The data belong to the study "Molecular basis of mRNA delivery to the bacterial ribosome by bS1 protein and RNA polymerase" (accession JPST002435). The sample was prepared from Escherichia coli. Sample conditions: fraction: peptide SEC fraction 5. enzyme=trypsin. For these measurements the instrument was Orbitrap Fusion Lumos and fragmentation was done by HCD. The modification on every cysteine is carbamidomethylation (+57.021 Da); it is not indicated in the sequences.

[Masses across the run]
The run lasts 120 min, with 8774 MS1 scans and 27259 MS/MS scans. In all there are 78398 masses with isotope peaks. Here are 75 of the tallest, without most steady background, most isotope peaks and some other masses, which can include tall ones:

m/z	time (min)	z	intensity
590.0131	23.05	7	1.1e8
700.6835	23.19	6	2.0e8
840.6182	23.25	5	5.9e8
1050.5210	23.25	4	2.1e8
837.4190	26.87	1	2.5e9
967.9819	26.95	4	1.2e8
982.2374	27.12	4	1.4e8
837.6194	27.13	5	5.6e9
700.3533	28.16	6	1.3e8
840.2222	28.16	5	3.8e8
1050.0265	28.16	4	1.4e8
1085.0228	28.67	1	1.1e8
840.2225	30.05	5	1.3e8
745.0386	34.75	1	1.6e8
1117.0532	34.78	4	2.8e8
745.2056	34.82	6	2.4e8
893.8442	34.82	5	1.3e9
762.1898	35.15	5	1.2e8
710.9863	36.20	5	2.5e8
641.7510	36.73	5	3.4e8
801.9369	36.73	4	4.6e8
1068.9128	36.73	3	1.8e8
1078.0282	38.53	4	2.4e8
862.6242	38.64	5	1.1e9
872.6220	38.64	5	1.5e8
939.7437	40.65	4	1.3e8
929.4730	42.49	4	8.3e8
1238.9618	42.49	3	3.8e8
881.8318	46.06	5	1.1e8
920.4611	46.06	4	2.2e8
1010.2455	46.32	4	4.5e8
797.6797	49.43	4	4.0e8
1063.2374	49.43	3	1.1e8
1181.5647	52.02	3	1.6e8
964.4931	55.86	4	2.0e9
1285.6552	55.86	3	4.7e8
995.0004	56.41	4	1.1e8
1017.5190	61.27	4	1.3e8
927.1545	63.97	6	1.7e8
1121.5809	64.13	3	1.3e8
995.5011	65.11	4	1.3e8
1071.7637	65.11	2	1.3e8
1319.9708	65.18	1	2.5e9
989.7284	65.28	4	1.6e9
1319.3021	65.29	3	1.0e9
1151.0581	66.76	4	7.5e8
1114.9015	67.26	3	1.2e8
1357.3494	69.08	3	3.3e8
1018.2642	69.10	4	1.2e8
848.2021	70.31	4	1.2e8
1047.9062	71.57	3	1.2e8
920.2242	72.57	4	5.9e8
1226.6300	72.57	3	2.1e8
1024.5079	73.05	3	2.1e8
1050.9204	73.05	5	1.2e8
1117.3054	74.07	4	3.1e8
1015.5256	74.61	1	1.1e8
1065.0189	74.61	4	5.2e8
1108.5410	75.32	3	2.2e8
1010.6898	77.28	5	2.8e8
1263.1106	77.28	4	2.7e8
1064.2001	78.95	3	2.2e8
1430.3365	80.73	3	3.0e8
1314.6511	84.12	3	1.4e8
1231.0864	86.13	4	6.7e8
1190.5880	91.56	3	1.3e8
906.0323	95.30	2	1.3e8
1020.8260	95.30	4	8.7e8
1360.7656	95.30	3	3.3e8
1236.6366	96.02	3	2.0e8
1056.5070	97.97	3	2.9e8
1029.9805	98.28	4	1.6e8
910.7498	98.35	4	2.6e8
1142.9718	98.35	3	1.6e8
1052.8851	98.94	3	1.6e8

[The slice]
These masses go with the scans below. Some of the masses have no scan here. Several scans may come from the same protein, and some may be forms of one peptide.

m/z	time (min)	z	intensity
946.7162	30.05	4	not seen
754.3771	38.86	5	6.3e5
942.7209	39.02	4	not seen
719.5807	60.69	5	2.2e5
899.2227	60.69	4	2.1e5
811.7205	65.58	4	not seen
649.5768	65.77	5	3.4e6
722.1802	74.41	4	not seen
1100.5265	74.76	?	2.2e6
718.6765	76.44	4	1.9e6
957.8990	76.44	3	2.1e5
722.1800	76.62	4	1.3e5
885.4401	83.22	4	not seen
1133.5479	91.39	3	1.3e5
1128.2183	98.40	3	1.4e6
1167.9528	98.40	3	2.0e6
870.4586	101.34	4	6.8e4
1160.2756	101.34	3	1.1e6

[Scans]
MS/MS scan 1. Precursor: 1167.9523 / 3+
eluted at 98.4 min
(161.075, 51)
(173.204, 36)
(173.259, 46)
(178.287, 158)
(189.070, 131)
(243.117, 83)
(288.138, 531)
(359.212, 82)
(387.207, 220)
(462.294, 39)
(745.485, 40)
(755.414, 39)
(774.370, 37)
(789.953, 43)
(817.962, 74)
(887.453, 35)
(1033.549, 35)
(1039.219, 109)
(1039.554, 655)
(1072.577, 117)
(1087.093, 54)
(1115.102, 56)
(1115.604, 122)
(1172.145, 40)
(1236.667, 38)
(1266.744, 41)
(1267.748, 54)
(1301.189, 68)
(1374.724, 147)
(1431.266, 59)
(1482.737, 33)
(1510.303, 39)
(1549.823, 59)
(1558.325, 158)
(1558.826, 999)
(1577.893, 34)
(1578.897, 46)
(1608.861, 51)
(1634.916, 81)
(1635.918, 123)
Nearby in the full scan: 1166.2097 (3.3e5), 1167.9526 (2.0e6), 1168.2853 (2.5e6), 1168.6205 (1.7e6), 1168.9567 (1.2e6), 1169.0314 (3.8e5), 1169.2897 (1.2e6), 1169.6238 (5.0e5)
Interpreted peaks: 462.294 -> y4; 745.485 -> y7; 1266.744 -> y12; 1577.893 -> y15; 1634.916 -> y16; 817.962 -> y16^2; 1115.102 -> y21^2; 1558.325 -> y29^2; 189.070 -> b2; 288.138 -> b3; 387.207 -> b4; 755.414 -> b8; 1549.823 -> y29-17^2; 161.075 -> a2; 359.212 -> a4; 1115.604 -> y21^2 isotope; 1267.748 -> y12 isotope; 1578.897 -> y15 isotope; 1635.918 -> y16 isotope
Proposed sequence: GMVVPGTLFEELGFNYIGPVDGHDVLGLITTLK
How sure: 0.90

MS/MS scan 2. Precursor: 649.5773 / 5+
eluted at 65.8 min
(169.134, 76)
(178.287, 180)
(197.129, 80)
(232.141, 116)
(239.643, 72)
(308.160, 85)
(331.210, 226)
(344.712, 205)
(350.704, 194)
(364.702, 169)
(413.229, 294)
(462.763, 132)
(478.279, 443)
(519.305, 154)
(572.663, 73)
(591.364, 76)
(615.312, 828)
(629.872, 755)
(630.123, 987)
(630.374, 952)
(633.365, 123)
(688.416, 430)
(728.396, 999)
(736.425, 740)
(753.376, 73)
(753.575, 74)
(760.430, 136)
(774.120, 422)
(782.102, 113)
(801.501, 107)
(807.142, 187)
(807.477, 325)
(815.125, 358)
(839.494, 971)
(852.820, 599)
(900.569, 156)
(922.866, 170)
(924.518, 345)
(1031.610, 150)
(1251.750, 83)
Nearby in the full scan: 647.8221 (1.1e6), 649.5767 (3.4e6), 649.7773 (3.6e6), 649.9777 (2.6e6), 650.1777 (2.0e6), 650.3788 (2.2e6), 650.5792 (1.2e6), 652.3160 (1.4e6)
Interpreted peaks: 232.141 -> y2; 331.210 -> y3; 478.279 -> y4; 239.643 -> y4^2; 591.364 -> y5; 688.416 -> y6; 344.712 -> y6^2; 801.501 -> y7; 900.569 -> y8; 1031.610 -> y9; 633.365 -> y11^2; 736.425 -> y19^3; 774.120 -> y20^3; 807.142 -> y21^3; 839.494 -> y22^3; 615.312 -> b5; 308.160 -> b5^2; 728.396 -> b6; 364.702 -> b6^2; 413.229 -> b7^2; 924.518 -> b8; 462.763 -> b8^2; 519.305 -> b9^2; 782.102 -> b20^3; 815.125 -> b21^3; 852.820 -> b22^3; 922.866 -> b24^3; 169.134 -> int(PV-28); 197.129 -> int(PV); 807.477 -> y21^3 isotope
Proposed sequence: SERIEIPVLPLRDVVVYPHMVIPLFVGR
How sure: 0.99

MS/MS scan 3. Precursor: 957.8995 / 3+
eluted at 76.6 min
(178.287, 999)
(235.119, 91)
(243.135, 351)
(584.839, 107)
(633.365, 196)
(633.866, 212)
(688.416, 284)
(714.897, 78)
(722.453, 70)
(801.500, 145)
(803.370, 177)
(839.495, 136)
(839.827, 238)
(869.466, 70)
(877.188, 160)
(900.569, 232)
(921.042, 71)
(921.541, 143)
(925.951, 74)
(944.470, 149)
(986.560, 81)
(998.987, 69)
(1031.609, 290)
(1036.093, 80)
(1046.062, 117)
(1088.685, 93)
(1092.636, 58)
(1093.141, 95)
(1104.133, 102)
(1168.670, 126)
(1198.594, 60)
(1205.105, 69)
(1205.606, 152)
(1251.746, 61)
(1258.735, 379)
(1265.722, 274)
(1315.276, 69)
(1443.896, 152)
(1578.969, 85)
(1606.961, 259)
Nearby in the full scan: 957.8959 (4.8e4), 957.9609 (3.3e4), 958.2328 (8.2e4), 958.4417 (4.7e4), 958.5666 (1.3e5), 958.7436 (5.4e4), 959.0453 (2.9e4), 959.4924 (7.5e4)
Relative to scan 2, this peptide measures about 372.17 Da lighter. Shared peaks include that scan's y6, y7, y8, y9, y11^2 and y22^3. Moved by the same mass: scan 2's b5 to 243.135 (b2 here).
Interpreted peaks: 688.416 -> y6; 801.500 -> y7; 900.569 -> y8; 1031.609 -> y9; 1168.670 -> y10; 584.839 -> y10^2; 1265.722 -> y11; 633.365 -> y11^2; 714.897 -> y12^2; 1104.133 -> y19^2; 1258.735 -> y22^2; 839.495 -> y22^3; 1315.276 -> y23^2; 877.188 -> y23^3; 243.135 -> b2; 1443.896 -> b13; 722.453 -> b13^2; 1606.961 -> b14; 921.042 -> b16^2; 986.560 -> b17^2; 1036.093 -> b18^2; 1092.636 -> b19^2; 1578.969 -> a14; 235.119 -> int(PH); 633.866 -> y11^2 isotope; 839.827 -> y22^3 isotope; 921.541 -> b16^2 isotope; 1093.141 -> b19^2 isotope
Proposed sequence: IEIPVLPLRDVVVYPHMVIPLFVGR
How sure: 0.90

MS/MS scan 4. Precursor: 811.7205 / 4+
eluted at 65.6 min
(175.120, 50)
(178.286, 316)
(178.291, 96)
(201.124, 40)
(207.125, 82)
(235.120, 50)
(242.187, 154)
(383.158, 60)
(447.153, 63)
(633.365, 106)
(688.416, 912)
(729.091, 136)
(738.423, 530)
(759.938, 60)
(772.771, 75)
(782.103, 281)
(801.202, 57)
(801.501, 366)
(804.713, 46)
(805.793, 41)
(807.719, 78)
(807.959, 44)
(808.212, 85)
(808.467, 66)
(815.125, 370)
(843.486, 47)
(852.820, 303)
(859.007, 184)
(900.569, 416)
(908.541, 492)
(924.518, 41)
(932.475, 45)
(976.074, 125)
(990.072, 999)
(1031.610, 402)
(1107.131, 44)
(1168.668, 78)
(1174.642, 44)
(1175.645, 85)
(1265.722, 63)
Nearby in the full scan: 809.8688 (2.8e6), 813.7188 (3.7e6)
The same neutral mass as scan 2, in a different charge state and at about the same time. Shared peaks include that scan's b20^3, b21^3, b22^3, y6, y7, y8, y9 and y11^2.
Interpreted peaks: 175.120 -> y1; 688.416 -> y6; 801.501 -> y7; 900.569 -> y8; 1031.610 -> y9; 1168.668 -> y10; 1265.722 -> y11; 633.365 -> y11^2; 924.518 -> b8; 759.938 -> b13^2; 859.007 -> b15^2; 908.541 -> b16^2; 990.072 -> b17^2; 1107.131 -> b19^2; 738.423 -> b19^3; 782.103 -> b20^3; 815.125 -> b21^3; 852.820 -> b22^3; 207.125 -> int(PH-28); 235.120 -> int(PH)
Proposed sequence: SERIEIPVLPLRDVVVYPHMVIPLFVGR
How sure: 0.90

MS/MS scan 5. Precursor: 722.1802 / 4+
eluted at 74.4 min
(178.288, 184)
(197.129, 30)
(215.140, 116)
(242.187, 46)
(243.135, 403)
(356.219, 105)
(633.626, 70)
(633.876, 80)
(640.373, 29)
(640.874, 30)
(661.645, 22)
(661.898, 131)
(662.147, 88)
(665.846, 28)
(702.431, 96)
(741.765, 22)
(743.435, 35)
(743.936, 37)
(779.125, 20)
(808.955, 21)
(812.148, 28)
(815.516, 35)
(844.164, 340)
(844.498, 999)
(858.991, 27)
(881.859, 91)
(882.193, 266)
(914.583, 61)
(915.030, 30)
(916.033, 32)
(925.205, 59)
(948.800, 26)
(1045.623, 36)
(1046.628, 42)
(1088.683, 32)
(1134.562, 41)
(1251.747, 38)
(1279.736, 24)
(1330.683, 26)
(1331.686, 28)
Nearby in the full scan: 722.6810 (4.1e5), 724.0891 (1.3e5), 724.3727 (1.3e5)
Interpreted peaks: 702.431 -> y6; 815.516 -> y7; 914.583 -> y8; 1045.623 -> y9; 1279.736 -> y11; 640.373 -> y11^2; 844.164 -> y22^3; 881.859 -> y23^3; 661.645 -> y23^4; 243.135 -> b2; 356.219 -> b3; 215.140 -> a2; 640.874 -> y11^2 isotope; 844.498 -> y22^3 isotope; 882.193 -> y23^3 isotope; 1046.628 -> y9 isotope
Proposed sequence: IEIPVLPLRDVVVYPHMVIPLFVGR(me)
How sure: 0.35

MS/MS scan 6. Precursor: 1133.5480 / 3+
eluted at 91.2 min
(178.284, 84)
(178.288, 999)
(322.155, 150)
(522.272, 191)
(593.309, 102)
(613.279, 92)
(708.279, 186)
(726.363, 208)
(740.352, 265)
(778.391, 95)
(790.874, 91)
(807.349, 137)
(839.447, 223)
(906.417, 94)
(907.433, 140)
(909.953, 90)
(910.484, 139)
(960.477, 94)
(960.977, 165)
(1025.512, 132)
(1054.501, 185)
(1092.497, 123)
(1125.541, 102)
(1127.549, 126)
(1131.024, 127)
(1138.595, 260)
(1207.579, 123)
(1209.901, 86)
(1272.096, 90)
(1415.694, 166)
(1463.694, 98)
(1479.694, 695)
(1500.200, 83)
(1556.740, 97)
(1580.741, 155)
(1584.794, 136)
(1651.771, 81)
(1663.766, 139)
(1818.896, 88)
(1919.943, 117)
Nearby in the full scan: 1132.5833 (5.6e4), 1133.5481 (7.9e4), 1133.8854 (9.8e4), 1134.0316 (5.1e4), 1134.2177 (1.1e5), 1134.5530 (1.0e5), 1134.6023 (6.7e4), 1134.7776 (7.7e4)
Interpreted peaks: 322.155 -> y2; 522.272 -> y4; 593.309 -> y5; 778.391 -> y7; 907.433 -> y8; 1054.501 -> y9; 1125.541 -> y10; 1479.694 -> y13; 740.352 -> y13^2; 1580.741 -> y14; 790.874 -> y14^2; 1651.771 -> y15; 1131.024 -> y20^2; 613.279 -> b6; 726.363 -> b7; 839.447 -> b8; 910.484 -> b9; 1025.512 -> b10; 1138.595 -> b11; 1584.794 -> b15; 1818.896 -> b17; 1919.943 -> b18; 1415.694 -> y13-64; 1272.096 -> y23-17^2; 1127.549 -> precursor-18^3
Proposed sequence: GAPNCLLLADLPFMAYATPEQAFENAATVM(ox)R
How sure: 0.99

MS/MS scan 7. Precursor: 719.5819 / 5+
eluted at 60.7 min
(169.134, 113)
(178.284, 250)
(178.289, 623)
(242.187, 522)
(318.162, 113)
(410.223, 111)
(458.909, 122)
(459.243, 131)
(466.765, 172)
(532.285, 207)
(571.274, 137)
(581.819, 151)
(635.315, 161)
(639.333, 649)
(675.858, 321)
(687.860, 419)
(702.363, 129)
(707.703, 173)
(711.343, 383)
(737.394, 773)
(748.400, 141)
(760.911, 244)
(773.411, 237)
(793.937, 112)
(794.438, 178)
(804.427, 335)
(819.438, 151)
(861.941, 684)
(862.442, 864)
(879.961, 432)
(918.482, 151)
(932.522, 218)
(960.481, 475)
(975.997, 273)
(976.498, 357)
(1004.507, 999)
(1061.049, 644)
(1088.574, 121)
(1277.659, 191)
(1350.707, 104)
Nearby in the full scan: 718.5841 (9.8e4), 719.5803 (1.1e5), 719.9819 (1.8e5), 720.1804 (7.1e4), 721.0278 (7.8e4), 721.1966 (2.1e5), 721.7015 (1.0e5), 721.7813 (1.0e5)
Interpreted peaks: 635.315 -> y5; 318.162 -> y5^2; 748.400 -> y6; 960.481 -> y8; 1088.574 -> y9; 1350.707 -> y11; 675.858 -> y11^2; 760.911 -> y13^2; 804.427 -> y14^2; 861.941 -> y15^2; 918.482 -> y16^2; 975.997 -> y17^2; 1004.507 -> y18^2; 1061.049 -> y19^2; 707.703 -> y19^3; 819.438 -> b7; 410.223 -> b7^2; 932.522 -> b8; 466.765 -> b8^2; 532.285 -> b9^2; 581.819 -> b10^2; 1277.659 -> b11; 639.333 -> b11^2; 687.860 -> b12^2; 458.909 -> b12^3; 737.394 -> b13^2; 793.937 -> b14^2; 879.961 -> b16^2; 459.243 -> b12^3 isotope; 794.438 -> b14^2 isotope; 862.442 -> y15^2 isotope; 976.498 -> y17^2 isotope
Proposed sequence: KDHPDLLIMVDPVIGDIDSGIYVKPDLPEAYR
How sure: 0.99

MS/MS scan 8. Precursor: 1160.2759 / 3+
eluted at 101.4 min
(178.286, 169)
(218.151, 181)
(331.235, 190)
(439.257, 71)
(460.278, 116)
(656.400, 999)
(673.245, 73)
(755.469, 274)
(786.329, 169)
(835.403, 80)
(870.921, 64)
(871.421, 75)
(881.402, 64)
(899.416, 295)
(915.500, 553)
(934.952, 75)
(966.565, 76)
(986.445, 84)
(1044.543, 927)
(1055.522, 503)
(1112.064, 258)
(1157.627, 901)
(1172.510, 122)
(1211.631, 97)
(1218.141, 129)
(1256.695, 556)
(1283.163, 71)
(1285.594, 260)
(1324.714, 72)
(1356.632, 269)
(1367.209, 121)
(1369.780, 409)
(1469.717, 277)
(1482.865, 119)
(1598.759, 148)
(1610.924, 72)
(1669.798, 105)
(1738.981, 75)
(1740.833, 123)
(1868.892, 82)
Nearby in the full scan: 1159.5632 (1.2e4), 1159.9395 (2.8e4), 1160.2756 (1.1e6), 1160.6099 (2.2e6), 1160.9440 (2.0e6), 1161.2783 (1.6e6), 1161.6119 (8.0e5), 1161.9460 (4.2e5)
Interpreted peaks: 218.151 -> y2; 331.235 -> y3; 460.278 -> y4; 656.400 -> y6; 755.469 -> y7; 915.500 -> y8; 1044.543 -> y9; 1157.627 -> y10; 1256.695 -> y11; 1369.780 -> y12; 1482.865 -> y13; 1610.924 -> y14; 1738.981 -> y16; 673.245 -> b7; 786.329 -> b8; 899.416 -> b9; 986.445 -> b10; 1172.510 -> b12; 1285.594 -> b13; 1356.632 -> b14; 1469.717 -> b15; 1598.759 -> b16; 1669.798 -> b17; 1740.833 -> b18; 1868.892 -> b20; 881.402 -> b9-18; 871.421 -> a9; 439.257 -> int(PVEL)
Proposed sequence: GDEAGDQLLSDALALEAAGAQLLVLECVPVELAK
How sure: 0.99

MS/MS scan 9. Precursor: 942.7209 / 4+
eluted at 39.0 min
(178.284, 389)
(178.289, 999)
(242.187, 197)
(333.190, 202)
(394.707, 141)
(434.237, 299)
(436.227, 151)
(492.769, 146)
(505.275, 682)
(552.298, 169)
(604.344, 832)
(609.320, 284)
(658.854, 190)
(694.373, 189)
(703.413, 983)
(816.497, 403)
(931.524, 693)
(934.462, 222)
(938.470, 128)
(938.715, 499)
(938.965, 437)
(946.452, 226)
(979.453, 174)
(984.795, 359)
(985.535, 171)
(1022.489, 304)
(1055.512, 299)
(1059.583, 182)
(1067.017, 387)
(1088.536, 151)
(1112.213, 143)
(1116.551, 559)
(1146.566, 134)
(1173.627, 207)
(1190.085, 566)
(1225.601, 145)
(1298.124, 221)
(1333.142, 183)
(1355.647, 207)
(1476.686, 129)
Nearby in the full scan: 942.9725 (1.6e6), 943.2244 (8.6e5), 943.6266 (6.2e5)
Interpreted peaks: 333.190 -> y3; 434.237 -> y4; 505.275 -> y5; 604.344 -> y6; 703.413 -> y7; 816.497 -> y8; 931.524 -> y9; 1059.583 -> y10; 1173.627 -> y11; 1333.142 -> y25^2; 394.707 -> b7^2; 552.298 -> b10^2; 609.320 -> b12^2; 658.854 -> b13^2; 694.373 -> b14^2; 1067.017 -> b20^2; 1116.551 -> b21^2; 1190.085 -> b22^2; 1298.124 -> b24^2; 946.452 -> b26^3; 1476.686 -> b27^2; 984.795 -> b27^3; 1022.489 -> b28^3; 1055.512 -> b29^3; 1088.536 -> b30^3; 1112.213 -> b31^3; 436.227 -> b8-18^2; 492.769 -> b9-18^2; 938.470 -> precursor-17^4; 938.715 -> precursor-17^4 isotope; 938.965 -> precursor-17^4 2nd isotope
Proposed sequence: HTHLDIATITGGVAYMNHAEVFSENQDIVVATTGR
How sure: 0.99

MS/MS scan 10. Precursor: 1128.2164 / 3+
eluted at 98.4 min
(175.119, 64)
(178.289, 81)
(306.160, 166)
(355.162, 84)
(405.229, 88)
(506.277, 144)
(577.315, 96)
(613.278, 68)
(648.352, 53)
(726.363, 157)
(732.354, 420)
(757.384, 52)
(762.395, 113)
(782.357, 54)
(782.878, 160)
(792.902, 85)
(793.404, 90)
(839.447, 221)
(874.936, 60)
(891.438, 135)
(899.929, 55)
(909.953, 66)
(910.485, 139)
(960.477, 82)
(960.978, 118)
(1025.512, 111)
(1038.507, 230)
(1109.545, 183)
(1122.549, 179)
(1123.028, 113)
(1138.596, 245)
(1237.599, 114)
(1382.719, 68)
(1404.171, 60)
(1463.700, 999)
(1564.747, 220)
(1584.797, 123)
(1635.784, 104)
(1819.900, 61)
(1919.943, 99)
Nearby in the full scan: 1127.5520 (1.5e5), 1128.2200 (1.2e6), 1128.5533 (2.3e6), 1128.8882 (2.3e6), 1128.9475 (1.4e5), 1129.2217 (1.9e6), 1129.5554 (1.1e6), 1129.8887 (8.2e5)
Relative to scan 6, the neutral mass is about 15.99 Da lighter. The peaks in common include that scan's b6, b7, b8, b9, b10, b11, b15 and b18. Moved by the same mass: that scan's y2 to 306.160, y4 to 506.277, y5 to 577.315, y7 to 762.395, y8 to 891.438.
Interpreted peaks: 175.119 -> y1; 306.160 -> y2; 405.229 -> y3; 506.277 -> y4; 577.315 -> y5; 648.352 -> y6; 762.395 -> y7; 891.438 -> y8; 1038.507 -> y9; 1109.545 -> y10; 1237.599 -> y11; 1463.700 -> y13; 732.354 -> y13^2; 1564.747 -> y14; 782.878 -> y14^2; 1635.784 -> y15; 899.929 -> y16^2; 1123.028 -> y20^2; 613.278 -> b6; 726.363 -> b7; 839.447 -> b8; 910.485 -> b9; 1025.512 -> b10; 1138.596 -> b11; 1382.719 -> b13; 1584.797 -> b15; 1919.943 -> b18; 1122.549 -> precursor-17^3; 355.162 -> int(PEQ)
Proposed sequence: GAPNCLLLADLPFMAYATPEQAFENAATVMR
How sure: 0.99

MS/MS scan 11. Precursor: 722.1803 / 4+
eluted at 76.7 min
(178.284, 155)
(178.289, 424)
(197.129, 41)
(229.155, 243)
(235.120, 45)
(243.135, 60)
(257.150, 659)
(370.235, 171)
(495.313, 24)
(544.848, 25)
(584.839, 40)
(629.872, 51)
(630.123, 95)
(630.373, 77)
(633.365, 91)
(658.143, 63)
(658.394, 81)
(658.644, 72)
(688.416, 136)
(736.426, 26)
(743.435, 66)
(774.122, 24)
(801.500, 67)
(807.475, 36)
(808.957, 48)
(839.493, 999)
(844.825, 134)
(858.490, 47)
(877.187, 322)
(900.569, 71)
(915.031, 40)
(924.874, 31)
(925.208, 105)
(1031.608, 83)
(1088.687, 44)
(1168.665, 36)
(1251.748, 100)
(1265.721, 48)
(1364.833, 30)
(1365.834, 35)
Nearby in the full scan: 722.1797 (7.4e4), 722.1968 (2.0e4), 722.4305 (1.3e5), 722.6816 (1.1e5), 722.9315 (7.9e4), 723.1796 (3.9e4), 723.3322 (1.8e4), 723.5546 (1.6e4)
Interpreted peaks: 688.416 -> y6; 801.500 -> y7; 900.569 -> y8; 1031.608 -> y9; 1168.665 -> y10; 584.839 -> y10^2; 1265.721 -> y11; 633.365 -> y11^2; 736.426 -> y19^3; 774.122 -> y20^3; 839.493 -> y22^3; 629.872 -> y22^4; 877.187 -> y23^3; 658.143 -> y23^4; 924.874 -> y24^3; 257.150 -> b2; 370.235 -> b3; 229.155 -> a2; 197.129 -> int(PV); 235.120 -> int(PH); 630.123 -> y22^4 isotope; 630.373 -> y22^4 2nd isotope; 658.394 -> y23^4 isotope; 658.644 -> y23^4 2nd isotope
Proposed sequence: IE(me)IPVLPLRDVVVYPHMVIPLFVGR
How sure: 0.40

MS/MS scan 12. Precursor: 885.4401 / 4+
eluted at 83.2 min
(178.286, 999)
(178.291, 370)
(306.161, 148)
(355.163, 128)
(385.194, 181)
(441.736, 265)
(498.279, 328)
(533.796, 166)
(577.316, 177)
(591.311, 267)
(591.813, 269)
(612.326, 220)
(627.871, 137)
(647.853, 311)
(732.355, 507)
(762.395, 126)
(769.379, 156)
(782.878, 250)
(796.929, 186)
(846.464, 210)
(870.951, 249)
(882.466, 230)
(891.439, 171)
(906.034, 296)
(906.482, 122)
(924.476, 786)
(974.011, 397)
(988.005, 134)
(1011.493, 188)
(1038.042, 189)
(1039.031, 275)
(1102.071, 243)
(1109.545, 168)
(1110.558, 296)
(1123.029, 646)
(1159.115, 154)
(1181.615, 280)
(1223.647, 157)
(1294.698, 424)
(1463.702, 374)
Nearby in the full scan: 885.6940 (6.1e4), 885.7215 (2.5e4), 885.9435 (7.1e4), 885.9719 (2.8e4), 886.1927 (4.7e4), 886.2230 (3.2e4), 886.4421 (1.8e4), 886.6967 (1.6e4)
Against scan 10, the neutral mass is about 156.10 Da heavier. Shared peaks include scan 10's y5, y7, y8, y10, y13, y13^2, y14^2 and y20^2. Shifted by that mass: that scan's b6 to 769.379 (b7 here), b7 to 882.466 (b8 here), b10 to 1181.615 (b11 here), b11 to 1294.698 (b12 here).
Interpreted peaks: 306.161 -> y2; 577.316 -> y5; 762.395 -> y7; 891.439 -> y8; 1109.545 -> y10; 1463.702 -> y13; 732.355 -> y13^2; 782.878 -> y14^2; 1123.029 -> y20^2; 769.379 -> b7; 385.194 -> b7^2; 882.466 -> b8; 441.736 -> b8^2; 498.279 -> b9^2; 533.796 -> b10^2; 1181.615 -> b11; 591.311 -> b11^2; 1294.698 -> b12; 647.853 -> b12^2; 870.951 -> b16^2; 988.005 -> b18^2; 355.163 -> int(PEQ); 591.813 -> b11^2 isotope
Proposed sequence: RGAPNCLLLADLPFMAYATPEQAFENAATVMR
How sure: 0.90

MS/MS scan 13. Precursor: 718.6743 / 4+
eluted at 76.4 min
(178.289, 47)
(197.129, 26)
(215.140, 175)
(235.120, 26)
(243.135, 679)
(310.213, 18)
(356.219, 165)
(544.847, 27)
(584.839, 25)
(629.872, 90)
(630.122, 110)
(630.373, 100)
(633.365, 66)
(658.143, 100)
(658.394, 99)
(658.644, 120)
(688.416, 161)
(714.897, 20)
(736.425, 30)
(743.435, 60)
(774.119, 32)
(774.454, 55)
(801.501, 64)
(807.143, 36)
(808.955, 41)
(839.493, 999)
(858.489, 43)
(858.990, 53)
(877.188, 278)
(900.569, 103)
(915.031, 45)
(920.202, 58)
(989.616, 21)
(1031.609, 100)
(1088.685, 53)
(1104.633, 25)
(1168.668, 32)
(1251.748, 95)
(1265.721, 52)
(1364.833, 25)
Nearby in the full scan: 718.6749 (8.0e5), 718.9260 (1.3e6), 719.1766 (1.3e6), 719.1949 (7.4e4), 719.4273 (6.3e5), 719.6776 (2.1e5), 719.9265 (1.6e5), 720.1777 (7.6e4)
Same neutral mass as scan 3, at another charge and at about the same time. Recurring here: scan 3's y9, y10, y10^2, y11, y11^2, y12^2, y22^3 and y23^3.
Interpreted peaks: 688.416 -> y6; 801.501 -> y7; 900.569 -> y8; 1031.609 -> y9; 1168.668 -> y10; 584.839 -> y10^2; 1265.721 -> y11; 633.365 -> y11^2; 714.897 -> y12^2; 736.425 -> y19^3; 774.119 -> y20^3; 807.143 -> y21^3; 839.493 -> y22^3; 629.872 -> y22^4; 877.188 -> y23^3; 658.143 -> y23^4; 920.202 -> y24^3; 243.135 -> b2; 356.219 -> b3; 215.140 -> a2; 197.129 -> int(PV); 235.120 -> int(PH); 310.213 -> int(IPV); 630.122 -> y22^4 isotope; 630.373 -> y22^4 2nd isotope; 658.394 -> y23^4 isotope; 658.644 -> y23^4 2nd isotope; 774.454 -> y20^3 isotope
Proposed sequence: IEIPVLPLRDVVVYPHMVIPLFVGR
How sure: 0.99

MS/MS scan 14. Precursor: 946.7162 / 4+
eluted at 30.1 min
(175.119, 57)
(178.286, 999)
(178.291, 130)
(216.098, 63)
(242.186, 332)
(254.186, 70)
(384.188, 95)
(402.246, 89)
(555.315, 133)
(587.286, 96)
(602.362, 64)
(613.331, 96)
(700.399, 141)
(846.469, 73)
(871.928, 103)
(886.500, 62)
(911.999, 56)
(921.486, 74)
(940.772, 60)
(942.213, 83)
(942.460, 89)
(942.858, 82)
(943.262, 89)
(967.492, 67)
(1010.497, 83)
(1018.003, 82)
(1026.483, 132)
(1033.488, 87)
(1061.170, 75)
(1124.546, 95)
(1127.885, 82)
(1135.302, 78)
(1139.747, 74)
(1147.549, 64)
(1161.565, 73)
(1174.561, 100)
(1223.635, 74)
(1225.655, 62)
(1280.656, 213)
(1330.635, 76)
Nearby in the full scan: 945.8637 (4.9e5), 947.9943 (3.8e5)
Interpreted peaks: 175.119 -> y1; 1010.497 -> b19^2; 1124.546 -> b21^2; 942.213 -> precursor-18^4; 942.460 -> precursor-17^4
Proposed sequence: HTHLDIATITGGVAYM(ox)NHAEVFSENQDIVVATTGR
How sure: 0.60
Competing matches: LIDYGFHAPTM(ox)SFPVAGTLMVEPTESESKVELDR as its M+1 isotope (0.10)

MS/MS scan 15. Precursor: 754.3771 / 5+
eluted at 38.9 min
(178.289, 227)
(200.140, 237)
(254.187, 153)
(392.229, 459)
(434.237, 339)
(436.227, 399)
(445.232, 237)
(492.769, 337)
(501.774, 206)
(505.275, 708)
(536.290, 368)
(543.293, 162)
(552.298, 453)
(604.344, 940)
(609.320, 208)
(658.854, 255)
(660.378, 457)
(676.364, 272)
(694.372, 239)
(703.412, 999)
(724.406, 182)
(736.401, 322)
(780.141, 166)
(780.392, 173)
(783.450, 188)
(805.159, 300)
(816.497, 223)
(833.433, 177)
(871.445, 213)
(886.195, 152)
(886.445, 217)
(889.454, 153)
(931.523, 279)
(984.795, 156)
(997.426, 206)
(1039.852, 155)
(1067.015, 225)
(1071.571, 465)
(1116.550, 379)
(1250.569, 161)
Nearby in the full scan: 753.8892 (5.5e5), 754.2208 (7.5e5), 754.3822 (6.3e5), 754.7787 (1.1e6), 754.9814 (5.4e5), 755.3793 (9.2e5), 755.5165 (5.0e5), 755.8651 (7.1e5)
Same neutral mass as scan 9, in a different charge state and at about the same time. Recurring here: that scan's b21^2, b27^3, y4, y5, y6, y7, y8 and y9.
Interpreted peaks: 434.237 -> y4; 505.275 -> y5; 604.344 -> y6; 703.412 -> y7; 816.497 -> y8; 931.523 -> y9; 889.454 -> b8; 445.232 -> b8^2; 501.774 -> b9^2; 552.298 -> b10^2; 609.320 -> b12^2; 658.854 -> b13^2; 694.372 -> b14^2; 1067.015 -> b20^2; 1116.550 -> b21^2; 984.795 -> b27^3; 871.445 -> b8-18; 436.227 -> b8-18^2; 492.769 -> b9-18^2; 543.293 -> b10-18^2
Proposed sequence: HTHLDIATITGGVAYMNHAEVFSENQDIVVATTGR
How sure: 0.90

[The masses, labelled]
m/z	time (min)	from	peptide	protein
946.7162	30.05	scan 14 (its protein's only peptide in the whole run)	HTHLDIATITGGVAYM(ox)NHAEVFSENQDIVVATTGR (uncertain)	srmB, if the peptide is right (rests on one peptide)
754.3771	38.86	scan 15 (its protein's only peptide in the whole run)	HTHLDIATITGGVAYMNHAEVFSENQDIVVATTGR	srmB (rests on one peptide)
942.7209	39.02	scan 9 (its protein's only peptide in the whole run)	HTHLDIATITGGVAYMNHAEVFSENQDIVVATTGR	srmB (rests on one peptide)
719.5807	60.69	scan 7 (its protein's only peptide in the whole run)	KDHPDLLIMVDPVIGDIDSGIYVKPDLPEAYR	pdxK (rests on one peptide)
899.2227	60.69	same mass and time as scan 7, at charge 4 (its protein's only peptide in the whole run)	KDHPDLLIMVDPVIGDIDSGIYVKPDLPEAYR	pdxK (rests on one peptide)
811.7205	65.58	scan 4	SERIEIPVLPLRDVVVYPHMVIPLFVGR	lon
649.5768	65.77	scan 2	SERIEIPVLPLRDVVVYPHMVIPLFVGR	lon
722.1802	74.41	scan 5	IEIPVLPLRDVVVYPHMVIPLFVGR(me) (only a guess)	lon, if the peptide is right
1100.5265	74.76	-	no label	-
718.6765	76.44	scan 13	IEIPVLPLRDVVVYPHMVIPLFVGR	lon
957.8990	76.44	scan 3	IEIPVLPLRDVVVYPHMVIPLFVGR	lon
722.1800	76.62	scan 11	IE(me)IPVLPLRDVVVYPHMVIPLFVGR (only a guess)	lon, if the peptide is right
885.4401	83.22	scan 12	RGAPNCLLLADLPFMAYATPEQAFENAATVMR	panB
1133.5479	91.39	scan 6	GAPNCLLLADLPFMAYATPEQAFENAATVM(ox)R	panB
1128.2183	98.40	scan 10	GAPNCLLLADLPFMAYATPEQAFENAATVMR	panB
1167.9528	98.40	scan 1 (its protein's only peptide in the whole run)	GMVVPGTLFEELGFNYIGPVDGHDVLGLITTLK	dxs (rests on one peptide)
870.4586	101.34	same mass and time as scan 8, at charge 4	GDEAGDQLLSDALALEAAGAQLLVLECVPVELAK	panB
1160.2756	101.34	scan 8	GDEAGDQLLSDALALEAAGAQLLVLECVPVELAK	panB

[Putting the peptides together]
- Scans 2, 3, 4 and 13: 2 peptides of Lon protease (lon, P0A9M0). These scans cover residues 6-33 of its 784 residues. Scans 5 and 11 may belong here too.
- Scans 6, 8, 10 and 12: 3 peptides of 3-methyl-2-oxobutanoate hydroxymethyltransferase (panB, P31057). These scans cover residues 74-105 and 156-189 of its 264 residues.